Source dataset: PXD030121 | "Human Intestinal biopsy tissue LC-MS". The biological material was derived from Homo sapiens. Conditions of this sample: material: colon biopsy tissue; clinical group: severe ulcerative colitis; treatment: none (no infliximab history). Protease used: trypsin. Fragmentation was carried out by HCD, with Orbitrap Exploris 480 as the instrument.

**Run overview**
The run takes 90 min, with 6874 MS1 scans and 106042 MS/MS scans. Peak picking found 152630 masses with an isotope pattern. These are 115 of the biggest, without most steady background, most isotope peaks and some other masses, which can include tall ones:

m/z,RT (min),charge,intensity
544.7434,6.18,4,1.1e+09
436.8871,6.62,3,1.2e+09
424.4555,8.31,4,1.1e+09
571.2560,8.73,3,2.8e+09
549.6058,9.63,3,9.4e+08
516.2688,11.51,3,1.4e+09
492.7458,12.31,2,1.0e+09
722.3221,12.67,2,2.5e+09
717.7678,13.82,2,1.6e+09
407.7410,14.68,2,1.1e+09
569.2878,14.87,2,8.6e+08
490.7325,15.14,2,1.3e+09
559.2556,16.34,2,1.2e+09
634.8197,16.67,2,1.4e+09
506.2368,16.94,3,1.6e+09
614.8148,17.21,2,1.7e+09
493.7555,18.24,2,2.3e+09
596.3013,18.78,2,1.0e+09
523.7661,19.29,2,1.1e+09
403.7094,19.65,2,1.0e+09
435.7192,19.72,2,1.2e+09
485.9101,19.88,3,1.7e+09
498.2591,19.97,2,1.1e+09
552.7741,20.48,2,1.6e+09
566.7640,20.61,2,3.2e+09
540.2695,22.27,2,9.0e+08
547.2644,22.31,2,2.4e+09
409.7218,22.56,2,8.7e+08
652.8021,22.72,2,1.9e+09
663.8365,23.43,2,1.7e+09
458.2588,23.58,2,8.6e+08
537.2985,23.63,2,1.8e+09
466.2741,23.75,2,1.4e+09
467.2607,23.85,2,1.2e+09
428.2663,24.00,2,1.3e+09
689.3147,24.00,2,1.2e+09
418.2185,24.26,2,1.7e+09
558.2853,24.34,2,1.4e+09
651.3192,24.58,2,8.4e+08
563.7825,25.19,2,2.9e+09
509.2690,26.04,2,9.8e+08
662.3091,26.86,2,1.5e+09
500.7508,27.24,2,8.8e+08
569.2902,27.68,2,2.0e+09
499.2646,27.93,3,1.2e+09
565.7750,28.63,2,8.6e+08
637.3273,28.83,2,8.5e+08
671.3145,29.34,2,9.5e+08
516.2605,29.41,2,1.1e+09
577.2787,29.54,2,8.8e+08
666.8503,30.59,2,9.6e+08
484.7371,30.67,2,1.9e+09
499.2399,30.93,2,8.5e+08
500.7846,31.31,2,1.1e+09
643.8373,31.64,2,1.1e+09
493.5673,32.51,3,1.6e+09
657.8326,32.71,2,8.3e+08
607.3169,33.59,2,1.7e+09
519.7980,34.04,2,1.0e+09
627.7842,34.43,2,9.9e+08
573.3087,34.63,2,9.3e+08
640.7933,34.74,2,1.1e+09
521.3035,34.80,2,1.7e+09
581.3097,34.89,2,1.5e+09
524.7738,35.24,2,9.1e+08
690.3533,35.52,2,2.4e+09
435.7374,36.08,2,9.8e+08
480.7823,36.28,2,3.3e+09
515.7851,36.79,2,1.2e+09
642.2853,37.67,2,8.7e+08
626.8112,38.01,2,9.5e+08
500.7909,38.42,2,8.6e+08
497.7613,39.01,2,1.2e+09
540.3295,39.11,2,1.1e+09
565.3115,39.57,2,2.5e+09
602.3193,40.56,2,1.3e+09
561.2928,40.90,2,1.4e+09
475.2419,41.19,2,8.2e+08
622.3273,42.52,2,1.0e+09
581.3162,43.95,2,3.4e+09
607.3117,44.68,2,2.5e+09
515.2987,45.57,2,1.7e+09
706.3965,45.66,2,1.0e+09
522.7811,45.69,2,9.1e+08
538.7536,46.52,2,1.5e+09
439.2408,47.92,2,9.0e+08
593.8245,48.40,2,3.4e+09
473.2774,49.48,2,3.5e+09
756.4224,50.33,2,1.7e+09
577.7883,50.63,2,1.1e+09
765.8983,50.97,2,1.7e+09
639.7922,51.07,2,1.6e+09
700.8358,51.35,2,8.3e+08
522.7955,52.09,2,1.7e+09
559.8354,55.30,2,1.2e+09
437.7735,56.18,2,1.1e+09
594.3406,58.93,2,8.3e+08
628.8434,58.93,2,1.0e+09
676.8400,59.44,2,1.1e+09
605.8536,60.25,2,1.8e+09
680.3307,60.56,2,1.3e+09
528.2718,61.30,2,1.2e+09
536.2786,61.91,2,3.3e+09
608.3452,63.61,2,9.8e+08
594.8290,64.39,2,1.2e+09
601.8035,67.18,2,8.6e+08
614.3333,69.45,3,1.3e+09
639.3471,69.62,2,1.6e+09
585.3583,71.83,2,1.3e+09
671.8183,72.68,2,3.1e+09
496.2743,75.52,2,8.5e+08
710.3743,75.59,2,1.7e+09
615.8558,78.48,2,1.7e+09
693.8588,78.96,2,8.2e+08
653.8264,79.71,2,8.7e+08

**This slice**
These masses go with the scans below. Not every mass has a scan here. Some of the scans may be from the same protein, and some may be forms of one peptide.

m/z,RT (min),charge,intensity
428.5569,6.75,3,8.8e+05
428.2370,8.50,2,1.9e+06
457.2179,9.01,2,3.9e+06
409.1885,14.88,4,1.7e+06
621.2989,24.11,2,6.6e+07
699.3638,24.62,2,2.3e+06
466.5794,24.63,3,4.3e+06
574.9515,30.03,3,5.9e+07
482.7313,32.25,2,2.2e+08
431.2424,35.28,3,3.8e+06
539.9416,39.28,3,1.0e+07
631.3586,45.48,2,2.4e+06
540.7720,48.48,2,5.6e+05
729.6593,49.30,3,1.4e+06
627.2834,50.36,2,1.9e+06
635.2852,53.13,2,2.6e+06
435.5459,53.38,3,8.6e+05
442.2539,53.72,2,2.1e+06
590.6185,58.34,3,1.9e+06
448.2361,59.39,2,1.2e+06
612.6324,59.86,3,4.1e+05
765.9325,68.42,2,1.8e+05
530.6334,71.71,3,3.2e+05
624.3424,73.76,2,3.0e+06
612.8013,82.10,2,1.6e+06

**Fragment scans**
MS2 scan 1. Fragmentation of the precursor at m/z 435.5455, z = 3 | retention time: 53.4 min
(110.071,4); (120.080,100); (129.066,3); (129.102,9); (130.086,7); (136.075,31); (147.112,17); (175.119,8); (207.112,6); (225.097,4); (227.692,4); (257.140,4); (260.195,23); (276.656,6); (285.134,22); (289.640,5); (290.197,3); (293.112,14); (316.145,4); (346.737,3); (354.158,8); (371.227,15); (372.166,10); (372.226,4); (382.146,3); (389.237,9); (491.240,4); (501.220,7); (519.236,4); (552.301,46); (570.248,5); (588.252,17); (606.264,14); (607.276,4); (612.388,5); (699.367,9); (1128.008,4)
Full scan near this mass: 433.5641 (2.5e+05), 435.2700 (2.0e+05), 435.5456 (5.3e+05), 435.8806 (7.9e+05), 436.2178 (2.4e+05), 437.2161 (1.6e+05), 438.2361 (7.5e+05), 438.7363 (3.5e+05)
Match: FHSFSFYELK
Match probability: 99%
Protein: Interleukin-1 receptor-associated kinase 4 (IRAK4, Q9NWZ3)
What each peak is:
ion	m/z
imm H	110.071
imm F	120.080
y1-H2O	129.102
y1-NH3	130.086
imm Y	136.075
y1	147.112
int. HS	225.097
a2	257.140
y2	260.195
y4++	276.656
b2	285.134
int. YE	293.112
b3-H2O	354.158
y3-H2O	371.227
b3	372.166
y3	389.237
a4	491.240
b4-H2O	501.220
b4	519.236
y4	552.301
b5-H2O	588.252
b5	606.264
y5	699.367

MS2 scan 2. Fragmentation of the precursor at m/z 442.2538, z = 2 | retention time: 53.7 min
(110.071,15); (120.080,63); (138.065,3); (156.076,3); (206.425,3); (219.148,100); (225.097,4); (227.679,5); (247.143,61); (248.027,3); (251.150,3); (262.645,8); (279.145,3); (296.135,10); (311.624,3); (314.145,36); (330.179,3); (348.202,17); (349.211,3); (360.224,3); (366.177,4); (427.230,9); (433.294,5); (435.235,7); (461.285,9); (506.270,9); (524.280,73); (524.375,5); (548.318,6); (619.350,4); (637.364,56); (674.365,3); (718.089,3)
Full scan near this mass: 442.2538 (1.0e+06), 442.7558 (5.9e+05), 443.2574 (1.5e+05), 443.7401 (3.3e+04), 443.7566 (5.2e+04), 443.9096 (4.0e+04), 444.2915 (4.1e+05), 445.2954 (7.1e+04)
Match: FVIPLHSA
Match probability: 99%
Protein: Enhancer of mRNA-decapping protein 3 (EDC3, Q96F86)
What each peak is:
ion	m/z
imm H	110.071
imm F	120.080
a2	219.148
int. HS	225.097
b2	247.143
int. LH	251.150
y5++	262.645
y3-H2O	296.135
y3	314.145
int. PLH	348.202
b3	360.224
y4	427.230
int. PLHS	435.235
int. IPLH	461.285
y5-H2O	506.270
y5	524.280
y6-H2O	619.350
y6	637.364

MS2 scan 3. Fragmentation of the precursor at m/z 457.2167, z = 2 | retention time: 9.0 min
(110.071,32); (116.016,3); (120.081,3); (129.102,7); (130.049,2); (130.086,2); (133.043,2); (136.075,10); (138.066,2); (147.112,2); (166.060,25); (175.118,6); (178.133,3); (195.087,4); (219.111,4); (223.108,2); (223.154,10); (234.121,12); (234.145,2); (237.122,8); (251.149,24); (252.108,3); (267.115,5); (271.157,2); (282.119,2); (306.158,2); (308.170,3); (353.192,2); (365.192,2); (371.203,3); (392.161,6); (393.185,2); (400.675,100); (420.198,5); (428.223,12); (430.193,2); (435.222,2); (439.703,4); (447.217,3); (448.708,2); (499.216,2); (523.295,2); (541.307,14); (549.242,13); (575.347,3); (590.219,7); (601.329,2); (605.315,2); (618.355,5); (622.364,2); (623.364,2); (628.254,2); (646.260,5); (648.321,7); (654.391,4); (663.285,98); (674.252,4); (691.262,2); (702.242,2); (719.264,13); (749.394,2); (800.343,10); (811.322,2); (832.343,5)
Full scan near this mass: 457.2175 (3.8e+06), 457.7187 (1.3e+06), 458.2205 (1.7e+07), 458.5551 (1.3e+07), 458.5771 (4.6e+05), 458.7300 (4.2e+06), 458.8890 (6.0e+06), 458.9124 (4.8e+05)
Match: IHNENMR
Match probability: 99%
Protein: Ezrin (EZR, P15311)
What each peak is:
ion	m/z
imm H	110.071
y1	175.118
a2	223.154
b2	251.149
int. HN	252.108
y2	306.158
b3	365.192
y6-NH3++	392.161
y6++	400.675
y3	420.198
p-NH3++	448.708
y4	549.242
y5-NH3	646.260
y5	663.285
y6	800.343

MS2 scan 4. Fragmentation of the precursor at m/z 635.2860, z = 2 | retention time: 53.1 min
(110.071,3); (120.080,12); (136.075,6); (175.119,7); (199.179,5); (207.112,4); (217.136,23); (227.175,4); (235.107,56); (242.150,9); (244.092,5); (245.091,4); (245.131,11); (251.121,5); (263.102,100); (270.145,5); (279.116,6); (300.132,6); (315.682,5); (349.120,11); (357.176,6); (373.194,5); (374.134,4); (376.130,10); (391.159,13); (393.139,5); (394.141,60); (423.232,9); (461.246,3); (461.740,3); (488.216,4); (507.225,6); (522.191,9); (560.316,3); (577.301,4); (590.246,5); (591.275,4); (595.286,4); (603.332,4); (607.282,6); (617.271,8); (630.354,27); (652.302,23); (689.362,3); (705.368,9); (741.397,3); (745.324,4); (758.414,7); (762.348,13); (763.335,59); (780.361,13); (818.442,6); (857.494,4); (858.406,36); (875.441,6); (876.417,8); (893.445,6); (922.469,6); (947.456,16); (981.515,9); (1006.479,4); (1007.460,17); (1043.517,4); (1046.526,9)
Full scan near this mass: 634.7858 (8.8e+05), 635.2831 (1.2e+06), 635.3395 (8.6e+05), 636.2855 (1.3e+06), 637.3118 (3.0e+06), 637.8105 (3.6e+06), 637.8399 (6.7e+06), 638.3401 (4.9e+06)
Match: FDMLM[+15.9949]SPEGAR
Match probability: 75%
Runners-up: another sequence or form [25%]
Protein: Leucine-rich repeat-containing protein 20 (LRRC20, Q8TCA0), if the peptide is right
What each peak is:
ion	m/z
imm F	120.080
y1	175.119
int. ML-CO	217.136
a2	235.107
b2-H2O	245.091
int. ML	245.131
b2	263.102
b3-H2O	376.130
b3	394.141
b4	507.225
y7-H2O	745.324
y7	763.335
y8-H2O	858.406
y8	876.417
y9	1007.460

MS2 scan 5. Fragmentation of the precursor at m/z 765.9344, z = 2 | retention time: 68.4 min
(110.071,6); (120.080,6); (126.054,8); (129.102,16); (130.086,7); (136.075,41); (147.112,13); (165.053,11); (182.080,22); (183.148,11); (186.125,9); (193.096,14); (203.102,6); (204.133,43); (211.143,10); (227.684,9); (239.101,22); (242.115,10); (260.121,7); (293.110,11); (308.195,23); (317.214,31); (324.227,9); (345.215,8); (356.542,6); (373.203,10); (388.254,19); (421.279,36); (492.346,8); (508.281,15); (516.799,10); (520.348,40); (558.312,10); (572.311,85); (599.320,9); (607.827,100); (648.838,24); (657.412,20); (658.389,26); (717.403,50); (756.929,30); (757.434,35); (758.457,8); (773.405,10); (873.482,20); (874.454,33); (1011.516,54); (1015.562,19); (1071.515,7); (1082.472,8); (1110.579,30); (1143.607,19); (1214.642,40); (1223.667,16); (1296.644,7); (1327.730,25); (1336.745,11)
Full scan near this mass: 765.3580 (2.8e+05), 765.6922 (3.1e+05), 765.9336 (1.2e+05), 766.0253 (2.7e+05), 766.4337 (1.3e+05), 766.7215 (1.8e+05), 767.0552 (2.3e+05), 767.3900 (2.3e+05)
Match: PPILVHTDAAQALGK
Match probability: 99%
Protein: Selenocysteine lyase (SCLY, Q96I15)
What each peak is:
ion	m/z
imm H	110.071
y1-H2O	129.102
y1-NH3	130.086
y1	147.112
int. PI-CO	183.148
y2	204.133
int. PI	211.143
b3	308.195
y3	317.214
int. PIL	324.227
y4	388.254
b4	421.279
b10++	508.281
b5	520.348
b11++	572.311
b12-NH3++	599.320
b12++	607.827
b6	657.412
y7	658.389
y14++	717.403
p-H2O++	756.929
p-H2O++ M+1	757.434
b7	758.457
y8	773.405
b8	873.482
y9	874.454
y10	1011.516
b10	1015.562
y11	1110.579
b11	1143.607
b12	1214.642
y12	1223.667
b13	1327.730
y13	1336.745

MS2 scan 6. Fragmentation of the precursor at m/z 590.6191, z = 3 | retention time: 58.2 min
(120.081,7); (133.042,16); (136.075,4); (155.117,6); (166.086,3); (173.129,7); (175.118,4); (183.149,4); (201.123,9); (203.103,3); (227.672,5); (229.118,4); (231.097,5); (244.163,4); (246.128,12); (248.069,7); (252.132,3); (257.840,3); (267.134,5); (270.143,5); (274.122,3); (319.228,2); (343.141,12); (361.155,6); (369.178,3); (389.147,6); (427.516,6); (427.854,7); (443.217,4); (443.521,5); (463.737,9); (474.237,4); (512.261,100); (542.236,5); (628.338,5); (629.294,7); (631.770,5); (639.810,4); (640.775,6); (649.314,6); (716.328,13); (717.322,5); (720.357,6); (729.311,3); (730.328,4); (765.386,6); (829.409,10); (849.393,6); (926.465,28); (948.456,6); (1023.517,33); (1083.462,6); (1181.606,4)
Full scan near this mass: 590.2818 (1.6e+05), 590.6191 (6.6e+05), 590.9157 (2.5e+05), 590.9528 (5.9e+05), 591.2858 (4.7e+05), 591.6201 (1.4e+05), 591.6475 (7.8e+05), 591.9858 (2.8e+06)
Match: LSC[+57.0215]LDGTPPLSWHMR
Match probability: 99%
Protein: Interleukin-1 receptor-associated kinase 4 (IRAK4, Q9NWZ3)
What each peak is:
ion	m/z
imm C(cam)	133.042
a2	173.129
y1	175.118
b2	201.123
int. LD	229.118
int. C[+57.0215]L-CO	246.128
int. SC[+57.0215]	248.069
int. C[+57.0215]L	274.122
b3-H2O	343.141
b3	361.155
int. C[+57.0215]LD	389.147
y3	443.217
y7++	463.737
b4	474.237
y8++	512.261
y4	629.294
y11-H2O++	639.810
y5	716.328
y6	829.409
y7	926.465
y8	1023.517

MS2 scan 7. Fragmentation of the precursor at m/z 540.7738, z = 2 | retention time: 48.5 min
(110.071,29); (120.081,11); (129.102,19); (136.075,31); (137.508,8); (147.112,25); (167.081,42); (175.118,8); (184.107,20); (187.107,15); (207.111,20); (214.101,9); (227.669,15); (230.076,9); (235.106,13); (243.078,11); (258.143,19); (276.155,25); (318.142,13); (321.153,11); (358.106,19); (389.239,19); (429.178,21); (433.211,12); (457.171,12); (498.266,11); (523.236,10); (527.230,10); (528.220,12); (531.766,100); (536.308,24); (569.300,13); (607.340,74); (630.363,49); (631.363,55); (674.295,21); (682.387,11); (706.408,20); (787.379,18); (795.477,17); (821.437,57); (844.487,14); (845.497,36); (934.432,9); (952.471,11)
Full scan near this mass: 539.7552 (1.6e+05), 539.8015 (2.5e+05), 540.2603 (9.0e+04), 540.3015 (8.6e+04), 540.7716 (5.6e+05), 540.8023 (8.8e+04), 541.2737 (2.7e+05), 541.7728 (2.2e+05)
Match: QMDVAFLEK
Match probability: 99%
Protein: Pyridoxal-dependent decarboxylase domain-containing protein 1 (PDXDC1, Q6P996) (or a close relative)
What each peak is:
ion	m/z
imm F	120.081
y1-H2O	129.102
y1	147.112
b2-NH3	243.078
y2-H2O	258.143
y2	276.155
b3-NH3	358.106
y3	389.239
b4-NH3	457.171
b5-H2O	527.230
b5-NH3	528.220
p-H2O++	531.766
y4	536.308
y5	607.340
b6-H2O	674.295
y6	706.408
b7-H2O	787.379
y7	821.437
b8	934.432
y8	952.471

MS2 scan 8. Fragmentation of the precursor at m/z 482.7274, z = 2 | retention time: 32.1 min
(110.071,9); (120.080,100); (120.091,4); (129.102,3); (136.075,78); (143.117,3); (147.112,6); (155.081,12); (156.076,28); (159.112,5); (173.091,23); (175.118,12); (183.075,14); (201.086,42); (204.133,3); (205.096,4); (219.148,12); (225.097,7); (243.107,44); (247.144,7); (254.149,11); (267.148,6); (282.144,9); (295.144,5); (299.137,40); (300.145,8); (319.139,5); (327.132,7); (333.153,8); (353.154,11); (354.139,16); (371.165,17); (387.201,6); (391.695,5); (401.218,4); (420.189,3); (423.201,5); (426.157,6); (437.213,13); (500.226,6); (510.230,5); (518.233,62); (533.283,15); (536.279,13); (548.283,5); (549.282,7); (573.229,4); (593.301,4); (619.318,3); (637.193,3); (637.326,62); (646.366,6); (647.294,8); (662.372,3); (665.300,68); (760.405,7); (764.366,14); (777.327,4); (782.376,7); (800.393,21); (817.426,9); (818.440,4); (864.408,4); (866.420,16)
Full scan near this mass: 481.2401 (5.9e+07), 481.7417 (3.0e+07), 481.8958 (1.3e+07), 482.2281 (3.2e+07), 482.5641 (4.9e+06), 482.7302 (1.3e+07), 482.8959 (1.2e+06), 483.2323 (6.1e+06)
Match: EAVFFQSH
Match probability: 99%
Protein: DNA-directed RNA polymerase II subunit RPB9 (POLR2I, P36954)
What each peak is:
ion	m/z
imm H	110.071
imm F	120.080
y1	156.076
a2	173.091
b2-H2O	183.075
b2	201.086
int. VF-CO	219.148
y2-H2O	225.097
y2	243.107
int. VF	247.144
int. FF-CO	267.148
b3-H2O	282.144
int. FF	295.144
y5++	333.153
y3-H2O	353.154
y3-NH3	354.139
y3	371.165
int. FFQ	423.201
y4-H2O	500.226
int. FFQS	510.230
y4	518.233
y5-H2O	647.294
y5	665.300
y6	764.366

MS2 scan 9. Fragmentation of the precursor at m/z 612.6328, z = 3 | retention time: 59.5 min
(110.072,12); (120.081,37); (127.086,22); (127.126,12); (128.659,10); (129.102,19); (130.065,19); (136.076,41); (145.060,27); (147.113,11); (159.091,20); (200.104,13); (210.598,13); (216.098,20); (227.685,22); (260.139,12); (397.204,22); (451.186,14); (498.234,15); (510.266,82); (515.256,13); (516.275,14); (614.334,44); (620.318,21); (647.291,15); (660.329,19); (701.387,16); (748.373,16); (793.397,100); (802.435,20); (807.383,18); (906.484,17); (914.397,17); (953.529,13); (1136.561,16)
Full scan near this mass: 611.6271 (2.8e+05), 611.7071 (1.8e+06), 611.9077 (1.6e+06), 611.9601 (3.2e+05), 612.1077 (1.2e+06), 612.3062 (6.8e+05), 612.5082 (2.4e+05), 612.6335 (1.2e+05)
Match: unassigned

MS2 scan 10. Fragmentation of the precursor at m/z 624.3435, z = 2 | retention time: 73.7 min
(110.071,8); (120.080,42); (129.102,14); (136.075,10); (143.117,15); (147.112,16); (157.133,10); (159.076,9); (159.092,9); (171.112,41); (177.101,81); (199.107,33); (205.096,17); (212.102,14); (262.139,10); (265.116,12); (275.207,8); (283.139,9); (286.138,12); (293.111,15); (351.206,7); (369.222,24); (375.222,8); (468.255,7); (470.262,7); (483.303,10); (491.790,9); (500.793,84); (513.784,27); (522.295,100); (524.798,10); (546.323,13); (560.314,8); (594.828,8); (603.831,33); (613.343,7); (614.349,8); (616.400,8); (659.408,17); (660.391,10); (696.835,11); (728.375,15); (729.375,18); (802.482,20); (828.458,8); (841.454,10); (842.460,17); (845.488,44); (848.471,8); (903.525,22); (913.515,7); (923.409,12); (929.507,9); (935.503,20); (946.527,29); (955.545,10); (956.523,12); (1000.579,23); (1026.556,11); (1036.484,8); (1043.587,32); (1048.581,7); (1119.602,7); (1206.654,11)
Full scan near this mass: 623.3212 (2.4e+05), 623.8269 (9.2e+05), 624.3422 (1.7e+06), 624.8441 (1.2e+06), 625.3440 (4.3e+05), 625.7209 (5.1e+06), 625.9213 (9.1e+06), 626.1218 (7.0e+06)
Match: GFPTWLK[+43.0058]LDK
Match probability: 90%
Protein: Ezrin (EZR, P15311)
What each peak is:
ion	m/z
imm F	120.080
y1-H2O	129.102
y1	147.112
imm W	159.092
int. PT-CO	171.112
a2	177.101
int. PT	199.107
b2	205.096
y2	262.139
y3	375.222
y8-NH3++	513.784
y8++	522.295
y4	546.323
y5	659.408
y6-NH3	828.458
y6	845.488
y7-NH3	929.507
y7	946.527
y8-NH3	1026.556
y8	1043.587

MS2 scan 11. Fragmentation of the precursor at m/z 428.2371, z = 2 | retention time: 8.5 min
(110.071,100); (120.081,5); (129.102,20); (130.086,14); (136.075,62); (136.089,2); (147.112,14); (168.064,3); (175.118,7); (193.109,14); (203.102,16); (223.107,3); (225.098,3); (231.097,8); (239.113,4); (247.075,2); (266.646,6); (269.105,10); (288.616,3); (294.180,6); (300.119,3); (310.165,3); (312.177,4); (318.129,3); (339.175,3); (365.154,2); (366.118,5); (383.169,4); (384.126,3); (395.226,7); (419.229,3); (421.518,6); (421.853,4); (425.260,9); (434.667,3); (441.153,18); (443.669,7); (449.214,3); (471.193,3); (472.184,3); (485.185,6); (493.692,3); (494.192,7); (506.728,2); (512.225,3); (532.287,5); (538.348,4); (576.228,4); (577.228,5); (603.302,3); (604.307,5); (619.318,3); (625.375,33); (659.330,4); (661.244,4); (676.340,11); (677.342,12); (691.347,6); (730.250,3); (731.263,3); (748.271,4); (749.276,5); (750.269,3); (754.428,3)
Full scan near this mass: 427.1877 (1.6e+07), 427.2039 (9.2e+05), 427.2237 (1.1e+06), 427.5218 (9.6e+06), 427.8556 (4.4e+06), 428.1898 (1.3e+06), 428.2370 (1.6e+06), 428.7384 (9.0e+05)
Match: TESIIHR
Match probability: 99%
Protein: Pigment epithelium-derived factor (SERPINF1, P36955)
What each peak is:
ion	m/z
imm H	110.071
y1	175.118
a2	203.102
b2	231.097
b3-H2O	300.119
y2	312.177
b3	318.129
p-H2O++	419.229
y3	425.260
y4	538.348
y5	625.375

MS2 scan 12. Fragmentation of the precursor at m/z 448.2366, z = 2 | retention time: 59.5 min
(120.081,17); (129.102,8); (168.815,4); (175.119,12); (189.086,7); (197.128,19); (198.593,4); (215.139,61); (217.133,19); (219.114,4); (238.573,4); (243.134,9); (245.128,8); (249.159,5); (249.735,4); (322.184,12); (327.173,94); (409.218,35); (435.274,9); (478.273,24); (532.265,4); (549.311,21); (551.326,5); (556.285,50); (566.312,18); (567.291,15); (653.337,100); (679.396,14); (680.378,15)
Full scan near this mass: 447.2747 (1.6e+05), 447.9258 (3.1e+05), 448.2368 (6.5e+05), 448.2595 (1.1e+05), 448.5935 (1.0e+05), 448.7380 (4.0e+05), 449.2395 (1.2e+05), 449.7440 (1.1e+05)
Match: ELPFSFR
Match probability: 99%
Protein: Gasdermin-B (GSDMB, Q8TAX9)
What each peak is:
ion	m/z
imm F	120.081
y1	175.119
a2	215.139
int. PF-CO	217.133
b2	243.134
int. PF	245.128
y2	322.184
y5++	327.173
y3	409.218
y4	556.285
y5	653.337

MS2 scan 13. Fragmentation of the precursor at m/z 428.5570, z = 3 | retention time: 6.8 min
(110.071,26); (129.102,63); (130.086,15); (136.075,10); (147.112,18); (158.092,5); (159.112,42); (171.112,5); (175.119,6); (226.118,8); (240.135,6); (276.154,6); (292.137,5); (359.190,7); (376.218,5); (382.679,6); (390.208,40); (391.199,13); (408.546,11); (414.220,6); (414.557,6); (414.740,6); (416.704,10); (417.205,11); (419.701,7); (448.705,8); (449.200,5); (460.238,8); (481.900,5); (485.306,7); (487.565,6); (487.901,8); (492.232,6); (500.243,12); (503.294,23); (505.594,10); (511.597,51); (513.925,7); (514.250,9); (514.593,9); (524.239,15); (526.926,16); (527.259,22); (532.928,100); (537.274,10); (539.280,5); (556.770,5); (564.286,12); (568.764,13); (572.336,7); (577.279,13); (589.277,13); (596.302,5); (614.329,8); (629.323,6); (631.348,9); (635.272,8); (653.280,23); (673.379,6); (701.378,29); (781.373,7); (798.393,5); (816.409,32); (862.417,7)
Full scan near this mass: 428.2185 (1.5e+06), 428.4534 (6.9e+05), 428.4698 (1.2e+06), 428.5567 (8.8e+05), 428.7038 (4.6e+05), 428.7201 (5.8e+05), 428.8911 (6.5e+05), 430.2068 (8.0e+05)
Match: IK[+43.0058]HAC[+57.0215]QLSQR
Match probability: 80%
Runners-up: [+43.0058]-IKHAC[+57.0215]QLSQR [5%]; another sequence or form [15%]
Protein: Pyridoxal-dependent decarboxylase domain-containing protein 1 (PDXDC1, Q6P996)
What each peak is for the first candidate:
ion	m/z
imm H	110.071
y1-NH3	158.092
y1	175.119
b6-NH3++	382.679
y3	390.208
b6++	391.199
y8++	500.243
y4	503.294
y9-NH3++	577.279
y5-NH3	614.329
y5	631.348
b6	781.373
y7	862.417

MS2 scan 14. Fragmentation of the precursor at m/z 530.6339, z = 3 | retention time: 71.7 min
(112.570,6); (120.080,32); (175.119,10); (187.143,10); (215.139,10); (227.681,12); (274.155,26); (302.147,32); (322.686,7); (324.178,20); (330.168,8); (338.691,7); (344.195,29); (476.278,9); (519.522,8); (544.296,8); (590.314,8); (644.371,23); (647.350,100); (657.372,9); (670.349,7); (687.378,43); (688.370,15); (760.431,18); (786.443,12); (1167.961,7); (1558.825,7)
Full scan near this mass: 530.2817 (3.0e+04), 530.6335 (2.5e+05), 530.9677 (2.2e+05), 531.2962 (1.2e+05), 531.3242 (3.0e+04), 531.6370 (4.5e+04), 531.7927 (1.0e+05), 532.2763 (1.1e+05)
Match: LTLDTIFVPNTGK[+43.0058]K
Match probability: 85%
Runners-up: another sequence or form [15%]
Protein: Non-selective voltage-gated ion channel VDAC3 (VDAC3, Q9Y277)
What each peak is:
ion	m/z
imm F	120.080
a2	187.143
b2	215.139
y6++	344.195
y4	476.278
b5	544.296
y5	590.314
b6	657.372
y6-NH3	670.349
y6	687.378
y12++	688.370
y7	786.443

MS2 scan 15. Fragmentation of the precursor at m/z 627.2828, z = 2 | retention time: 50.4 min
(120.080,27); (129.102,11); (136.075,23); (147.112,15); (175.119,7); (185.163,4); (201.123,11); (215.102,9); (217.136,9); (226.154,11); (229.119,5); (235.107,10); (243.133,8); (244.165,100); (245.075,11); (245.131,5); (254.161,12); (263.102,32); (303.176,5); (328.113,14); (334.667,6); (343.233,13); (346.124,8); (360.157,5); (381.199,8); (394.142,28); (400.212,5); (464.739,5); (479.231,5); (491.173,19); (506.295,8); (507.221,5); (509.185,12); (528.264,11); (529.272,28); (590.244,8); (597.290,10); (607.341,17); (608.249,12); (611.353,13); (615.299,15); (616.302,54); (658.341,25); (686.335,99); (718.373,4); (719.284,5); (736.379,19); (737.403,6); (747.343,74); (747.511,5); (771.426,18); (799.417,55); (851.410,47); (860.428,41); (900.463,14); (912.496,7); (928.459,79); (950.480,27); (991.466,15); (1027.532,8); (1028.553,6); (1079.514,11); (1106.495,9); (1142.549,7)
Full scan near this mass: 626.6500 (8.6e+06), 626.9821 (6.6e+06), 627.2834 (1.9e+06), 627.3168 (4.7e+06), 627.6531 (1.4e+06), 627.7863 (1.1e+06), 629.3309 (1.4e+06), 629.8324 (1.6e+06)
Match: FDMLMSPEGAR
Match probability: 99%
Protein: Leucine-rich repeat-containing protein 20 (LRRC20, Q8TCA0)
What each peak is:
ion	m/z
imm F	120.080
y1	175.119
a2	235.107
b2	263.102
y3	303.176
int. DML	360.157
b3	394.142
a4	479.231
b4	507.221
y5	529.272
y6	616.302
y7	747.343
y8	860.428
y9	991.466
y10	1106.495

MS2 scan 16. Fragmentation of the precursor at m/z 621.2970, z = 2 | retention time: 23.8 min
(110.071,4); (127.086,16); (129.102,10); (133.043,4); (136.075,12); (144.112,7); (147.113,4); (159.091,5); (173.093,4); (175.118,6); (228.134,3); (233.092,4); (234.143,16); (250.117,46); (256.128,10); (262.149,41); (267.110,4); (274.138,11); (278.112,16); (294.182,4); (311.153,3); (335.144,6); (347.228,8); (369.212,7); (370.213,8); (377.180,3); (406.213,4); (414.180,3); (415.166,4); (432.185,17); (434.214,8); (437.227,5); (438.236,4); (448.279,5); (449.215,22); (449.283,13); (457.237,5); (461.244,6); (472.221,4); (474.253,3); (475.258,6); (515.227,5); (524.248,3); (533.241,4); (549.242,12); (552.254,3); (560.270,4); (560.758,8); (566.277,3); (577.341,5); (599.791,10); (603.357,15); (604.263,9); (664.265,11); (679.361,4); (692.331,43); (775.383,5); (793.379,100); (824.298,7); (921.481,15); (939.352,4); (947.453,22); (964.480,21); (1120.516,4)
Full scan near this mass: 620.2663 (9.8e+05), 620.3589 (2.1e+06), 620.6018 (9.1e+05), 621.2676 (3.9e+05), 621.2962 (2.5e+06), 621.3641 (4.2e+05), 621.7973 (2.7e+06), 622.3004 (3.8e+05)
Match: NYK[+43.0058]TAPFDSR
Match probability: 90%
Protein: Cytochrome c oxidase subunit 6B1 (COX6B1, P14854)
What each peak is:
ion	m/z
imm Y	136.075
int. TA	173.093
y1	175.118
a2	250.117
y2	262.149
b2	278.112
b5++	311.153
y3	377.180
b3-NH3	432.185
b3	449.215
y4	524.248
b4-NH3	533.241
b5-NH3	604.263
y6	692.331
y7-H2O	775.383
y7	793.379
y8-NH3	947.453
y8	964.480

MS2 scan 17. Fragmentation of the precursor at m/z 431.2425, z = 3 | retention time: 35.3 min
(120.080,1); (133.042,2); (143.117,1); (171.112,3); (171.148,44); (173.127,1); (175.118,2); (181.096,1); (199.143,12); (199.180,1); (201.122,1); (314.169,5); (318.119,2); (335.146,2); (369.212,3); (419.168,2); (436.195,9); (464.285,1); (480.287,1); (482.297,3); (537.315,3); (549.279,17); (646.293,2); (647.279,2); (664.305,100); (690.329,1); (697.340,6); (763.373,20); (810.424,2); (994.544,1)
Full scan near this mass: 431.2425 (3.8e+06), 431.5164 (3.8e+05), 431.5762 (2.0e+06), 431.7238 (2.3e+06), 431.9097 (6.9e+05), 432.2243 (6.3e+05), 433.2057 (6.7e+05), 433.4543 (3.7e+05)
Match: PTVALLC[+57.0215]GPHVK
Match probability: 90%
Protein: Enhancer of mRNA-decapping protein 3 (EDC3, Q96F86)
What each peak is:
ion	m/z
imm C(cam)	133.042
a2	171.112
b2-H2O	181.096
b4	369.212
b5-H2O	464.285
y4	480.287
b5	482.297
y5	537.315
y6	697.340
y7	810.424
y9	994.544

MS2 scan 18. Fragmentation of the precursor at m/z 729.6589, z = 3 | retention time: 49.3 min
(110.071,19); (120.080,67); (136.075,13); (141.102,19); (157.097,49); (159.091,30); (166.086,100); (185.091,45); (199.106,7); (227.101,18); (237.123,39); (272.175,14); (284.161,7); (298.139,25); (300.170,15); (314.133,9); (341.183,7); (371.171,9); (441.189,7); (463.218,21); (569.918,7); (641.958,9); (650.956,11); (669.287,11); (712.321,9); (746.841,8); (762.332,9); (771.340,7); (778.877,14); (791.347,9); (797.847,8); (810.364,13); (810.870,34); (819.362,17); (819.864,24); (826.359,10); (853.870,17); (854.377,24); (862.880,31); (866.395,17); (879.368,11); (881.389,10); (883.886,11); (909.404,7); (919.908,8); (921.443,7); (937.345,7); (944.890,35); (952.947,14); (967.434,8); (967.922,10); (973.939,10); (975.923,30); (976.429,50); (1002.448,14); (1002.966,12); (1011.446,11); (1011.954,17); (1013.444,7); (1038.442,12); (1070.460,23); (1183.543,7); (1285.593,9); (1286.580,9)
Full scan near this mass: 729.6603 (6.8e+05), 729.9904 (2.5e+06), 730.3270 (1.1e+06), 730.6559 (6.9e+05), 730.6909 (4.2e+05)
Match: SPWGC[+57.0215]VGHGALYHSQSPEAF
Match probability: 90%
Protein: 2-oxoisovalerate dehydrogenase subunit beta, mitochondrial (BCKDHB, P21953)
What each peak is:
ion	m/z
imm H	110.071
imm F	120.080
imm Y	136.075
a2	157.097
imm W	159.091
y1	166.086
b2	185.091
int. PE-CO	199.106
int. PE	227.101
y2	237.123
int. PEA	298.139
int. SPE	314.133
b3	371.171
b8++	441.189
y4	463.218
b6-H2O	669.287
b15-H2O++	810.364
b15++	819.362
b15++ M+1	819.864
b16-H2O++	853.870
b16-NH3++	854.377
b16++	862.880
b18++	975.923
b18++ M+1	976.429
b19-H2O++	1002.448
b19++	1011.446
b19++ M+1	1011.954

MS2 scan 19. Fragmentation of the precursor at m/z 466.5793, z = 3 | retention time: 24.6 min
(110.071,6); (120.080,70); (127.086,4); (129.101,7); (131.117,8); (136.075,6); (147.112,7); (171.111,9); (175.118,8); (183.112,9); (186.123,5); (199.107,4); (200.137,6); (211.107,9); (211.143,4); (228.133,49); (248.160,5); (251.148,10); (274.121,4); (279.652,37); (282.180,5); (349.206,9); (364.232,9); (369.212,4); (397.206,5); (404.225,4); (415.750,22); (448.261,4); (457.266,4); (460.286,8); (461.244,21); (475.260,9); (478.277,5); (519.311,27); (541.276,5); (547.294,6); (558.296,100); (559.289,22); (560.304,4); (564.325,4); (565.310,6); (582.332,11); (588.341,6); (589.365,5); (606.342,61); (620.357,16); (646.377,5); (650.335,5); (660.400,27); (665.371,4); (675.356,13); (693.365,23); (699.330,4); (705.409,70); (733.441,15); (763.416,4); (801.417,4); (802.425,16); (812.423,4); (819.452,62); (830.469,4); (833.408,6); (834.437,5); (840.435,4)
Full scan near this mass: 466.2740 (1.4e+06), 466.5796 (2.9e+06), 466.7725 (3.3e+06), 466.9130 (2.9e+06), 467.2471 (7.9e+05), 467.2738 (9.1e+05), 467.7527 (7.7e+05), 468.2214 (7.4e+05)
Match: IHLNSQFPGTQR
Match probability: 99%
Protein: Selenocysteine lyase (SCLY, Q96I15)
What each peak is:
ion	m/z
imm H	110.071
imm F	120.080
y1	175.118
b2	251.148
y5++	279.652
b3	364.232
y3	404.225
y4	461.244
b4	478.277
y5-NH3	541.276
b5-H2O	547.294
y5	558.296
b5	565.310
a6	665.371
b6-H2O	675.356
b6	693.365
b7	840.435
Further peaks fit a co-eluting peptide: INVSGLTTK, charge 2, m/z 466.77; its peaks: y1 147.112, b2 228.133, y2 248.160, y3 349.206, y5 519.311, y6 606.342, y7 705.409, y8 819.452

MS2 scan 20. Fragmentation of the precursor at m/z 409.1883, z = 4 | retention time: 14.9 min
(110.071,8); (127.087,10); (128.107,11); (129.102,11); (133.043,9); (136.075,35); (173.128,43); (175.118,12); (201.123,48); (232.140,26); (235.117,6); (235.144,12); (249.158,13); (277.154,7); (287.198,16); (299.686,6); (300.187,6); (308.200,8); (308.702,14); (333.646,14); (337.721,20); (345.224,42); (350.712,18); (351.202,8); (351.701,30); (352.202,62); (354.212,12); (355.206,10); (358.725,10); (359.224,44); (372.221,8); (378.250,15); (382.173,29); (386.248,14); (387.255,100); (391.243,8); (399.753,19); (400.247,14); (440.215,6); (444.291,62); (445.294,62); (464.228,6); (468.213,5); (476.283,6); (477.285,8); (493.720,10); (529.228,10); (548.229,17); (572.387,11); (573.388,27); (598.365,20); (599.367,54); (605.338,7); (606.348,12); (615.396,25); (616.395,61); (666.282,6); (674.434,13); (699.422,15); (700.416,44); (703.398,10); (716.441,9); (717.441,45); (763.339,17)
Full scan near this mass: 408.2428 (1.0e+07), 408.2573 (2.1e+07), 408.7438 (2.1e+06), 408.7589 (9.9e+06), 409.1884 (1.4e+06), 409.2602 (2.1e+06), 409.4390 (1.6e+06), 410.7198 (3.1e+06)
Match: LYYVC[+57.0215]TAPHC[+57.0215]GHR
Match probability: 90%
Protein: DNA-directed RNA polymerase II subunit RPB9 (POLR2I, P36954)
What each peak is:
ion	m/z
imm H	110.071
imm C(cam)	133.043
imm Y	136.075
y1	175.118
a2	249.158
b2	277.154
y5++	333.646
y6++	382.173
b3	440.215
y8++	468.213
y4	529.228
y9++	548.229
y5	666.282
y6	763.339

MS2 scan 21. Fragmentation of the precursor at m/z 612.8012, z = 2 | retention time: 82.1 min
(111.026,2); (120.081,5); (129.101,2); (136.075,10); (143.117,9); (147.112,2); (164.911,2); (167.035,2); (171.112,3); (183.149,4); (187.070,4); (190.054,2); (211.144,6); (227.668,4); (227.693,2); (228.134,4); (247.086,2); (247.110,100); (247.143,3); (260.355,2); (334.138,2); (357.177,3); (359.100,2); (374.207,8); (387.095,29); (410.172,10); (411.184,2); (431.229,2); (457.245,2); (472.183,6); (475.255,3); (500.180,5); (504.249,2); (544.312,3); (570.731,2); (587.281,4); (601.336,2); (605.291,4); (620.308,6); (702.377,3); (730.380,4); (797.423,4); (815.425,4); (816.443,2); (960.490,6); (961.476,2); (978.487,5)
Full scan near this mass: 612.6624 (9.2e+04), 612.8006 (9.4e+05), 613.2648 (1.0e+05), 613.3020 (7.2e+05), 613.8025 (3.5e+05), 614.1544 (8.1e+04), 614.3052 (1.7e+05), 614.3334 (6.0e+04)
Match: GLGEFTPLYPM
Match probability: 99%
Protein: Selenocysteine lyase (SCLY, Q96I15)
What each peak is:
ion	m/z
imm F	120.081
imm Y	136.075
a2	143.117
b2	171.112
int. PL-CO	183.149
int. GE	187.070
int. PL	211.144
b3	228.134
y2	247.110
int. GEF	334.138
b4	357.177
int. PLY	374.207
y3	410.172
int. TPLY	475.255
b5	504.249
b6-H2O	587.281
b6	605.291
y5	620.308
b8-H2O	797.423
b8	815.425
b9-H2O	960.490
b9	978.487

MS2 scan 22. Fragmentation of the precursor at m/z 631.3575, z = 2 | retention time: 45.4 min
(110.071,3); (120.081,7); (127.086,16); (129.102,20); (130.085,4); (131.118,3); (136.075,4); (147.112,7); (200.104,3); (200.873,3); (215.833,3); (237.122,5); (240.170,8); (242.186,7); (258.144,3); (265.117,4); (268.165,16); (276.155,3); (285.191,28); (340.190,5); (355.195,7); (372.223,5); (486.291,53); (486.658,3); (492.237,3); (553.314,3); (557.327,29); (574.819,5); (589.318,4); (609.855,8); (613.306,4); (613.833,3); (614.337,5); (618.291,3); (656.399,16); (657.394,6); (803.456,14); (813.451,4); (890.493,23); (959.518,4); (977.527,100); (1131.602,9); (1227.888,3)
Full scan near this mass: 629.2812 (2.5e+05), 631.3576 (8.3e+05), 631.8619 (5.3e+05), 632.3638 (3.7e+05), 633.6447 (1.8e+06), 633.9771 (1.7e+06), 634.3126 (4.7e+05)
Match: IK[+43.0058]SSFVAPLEK
Match probability: 90%
Protein: Pigment epithelium-derived factor (SERPINF1, P36955)
What each peak is:
ion	m/z
imm F	120.081
y1-H2O	129.102
y1-NH3	130.085
y1	147.112
y2-H2O	258.144
b2-NH3	268.165
y2	276.155
b2	285.191
b3-NH3	355.195
b3	372.223
y4	486.291
y5	557.327
y10++	574.819
y6	656.399
y7	803.456
y8	890.493
y9-H2O	959.518
y9	977.527
y10-NH3	1131.602

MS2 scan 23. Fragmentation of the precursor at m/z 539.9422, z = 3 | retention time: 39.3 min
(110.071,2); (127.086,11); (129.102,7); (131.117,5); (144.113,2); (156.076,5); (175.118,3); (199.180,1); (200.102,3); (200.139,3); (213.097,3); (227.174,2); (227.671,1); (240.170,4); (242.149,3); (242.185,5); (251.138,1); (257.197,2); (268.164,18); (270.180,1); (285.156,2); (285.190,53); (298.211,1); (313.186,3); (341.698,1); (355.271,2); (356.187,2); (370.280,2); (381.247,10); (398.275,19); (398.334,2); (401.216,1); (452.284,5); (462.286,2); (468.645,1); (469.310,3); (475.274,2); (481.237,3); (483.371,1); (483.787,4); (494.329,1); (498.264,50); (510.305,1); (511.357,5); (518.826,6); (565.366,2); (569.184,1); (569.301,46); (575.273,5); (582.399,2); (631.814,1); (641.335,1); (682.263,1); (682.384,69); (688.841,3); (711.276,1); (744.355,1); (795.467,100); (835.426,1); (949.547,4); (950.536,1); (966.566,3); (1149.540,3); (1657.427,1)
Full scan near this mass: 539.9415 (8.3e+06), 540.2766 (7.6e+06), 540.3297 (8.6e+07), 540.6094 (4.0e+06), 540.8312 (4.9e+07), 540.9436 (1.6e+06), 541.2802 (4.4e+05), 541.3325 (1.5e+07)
Match: IQNIGEQGHMALLGH
Match probability: 90%
Protein: Pyridoxal-dependent decarboxylase domain-containing protein 1 (PDXDC1, Q6P996)
What each peak is:
ion	m/z
imm H	110.071
y1	156.076
y2	213.097
b2	242.149
b3	356.187
y5	510.305
y11++	575.273
y12++	631.814
y6	641.335
y13++	688.841
y14-NH3++	744.355
y8	835.426
y11	1149.540

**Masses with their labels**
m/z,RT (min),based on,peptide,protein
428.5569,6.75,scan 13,IK[+43.0058]HAC[+57.0215]QLSQR (site uncertain),PDXDC1
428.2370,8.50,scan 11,TESIIHR,SERPINF1
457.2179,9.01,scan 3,IHNENMR,EZR
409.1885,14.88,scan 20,LYYVC[+57.0215]TAPHC[+57.0215]GHR,POLR2I
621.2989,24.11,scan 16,NYK[+43.0058]TAPFDSR,COX6B1
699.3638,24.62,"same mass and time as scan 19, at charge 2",IHLNSQFPGTQR,SCLY
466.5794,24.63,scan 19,IHLNSQFPGTQR,SCLY
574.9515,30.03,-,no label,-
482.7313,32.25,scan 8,EAVFFQSH,POLR2I
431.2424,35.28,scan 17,PTVALLC[+57.0215]GPHVK,EDC3
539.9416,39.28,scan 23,IQNIGEQGHMALLGH,PDXDC1
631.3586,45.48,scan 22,IK[+43.0058]SSFVAPLEK,SERPINF1
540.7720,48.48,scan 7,QMDVAFLEK,PDXDC1 (or a close relative)
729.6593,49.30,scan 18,SPWGC[+57.0215]VGHGALYHSQSPEAF,BCKDHB
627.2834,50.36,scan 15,FDMLMSPEGAR,LRRC20
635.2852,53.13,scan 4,FDMLM[+15.9949]SPEGAR (uncertain),"LRRC20, if the peptide is right"
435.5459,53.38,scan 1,FHSFSFYELK,IRAK4
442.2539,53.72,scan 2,FVIPLHSA,EDC3
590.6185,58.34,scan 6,LSC[+57.0215]LDGTPPLSWHMR,IRAK4
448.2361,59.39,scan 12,ELPFSFR,GSDMB
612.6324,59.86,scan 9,no label,-
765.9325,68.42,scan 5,PPILVHTDAAQALGK,SCLY
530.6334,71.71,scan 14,LTLDTIFVPNTGK[+43.0058]K,VDAC3
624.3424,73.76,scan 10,GFPTWLK[+43.0058]LDK,EZR
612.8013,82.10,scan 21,GLGEFTPLYPM,SCLY

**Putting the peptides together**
- Scans 1 and 6: 2 peptides of Interleukin-1 receptor-associated kinase 4 (IRAK4, Q9NWZ3). These scans cover residues 165-174 and 274-288 of its 460 residues.
- Scans 2 and 17: 2 peptides of Enhancer of mRNA-decapping protein 3 (EDC3, Q96F86). These scans cover residues 335-346 and 501-508 of its 508 residues.
- Scans 3 and 10: 2 peptides of Ezrin (EZR, P15311). These scans cover residues 54-63 and 553-559 of its 586 residues.
- Scans 5, 19 and 21: 3 peptides of Selenocysteine lyase (SCLY, Q96I15). These scans cover residues 226-240, 272-282 and 343-354 of its 445 residues.
- Scans 7, 13 and 23: 3 peptides of Pyridoxal-dependent decarboxylase domain-containing protein 1 (PDXDC1, Q6P996). These scans cover residues 82-96, 215-223 and 357-366 of its 788 residues. 1 of the peptides could also come from a close relative.
- Scans 8 and 20: 2 peptides of DNA-directed RNA polymerase II subunit RPB9 (POLR2I, P36954). These scans cover residues 93-100 and 110-122 of its 125 residues.
- Scans 11 and 22: 2 peptides of Pigment epithelium-derived factor (SERPINF1, P36955). These scans cover residues 100-106 and 150-160 of its 418 residues.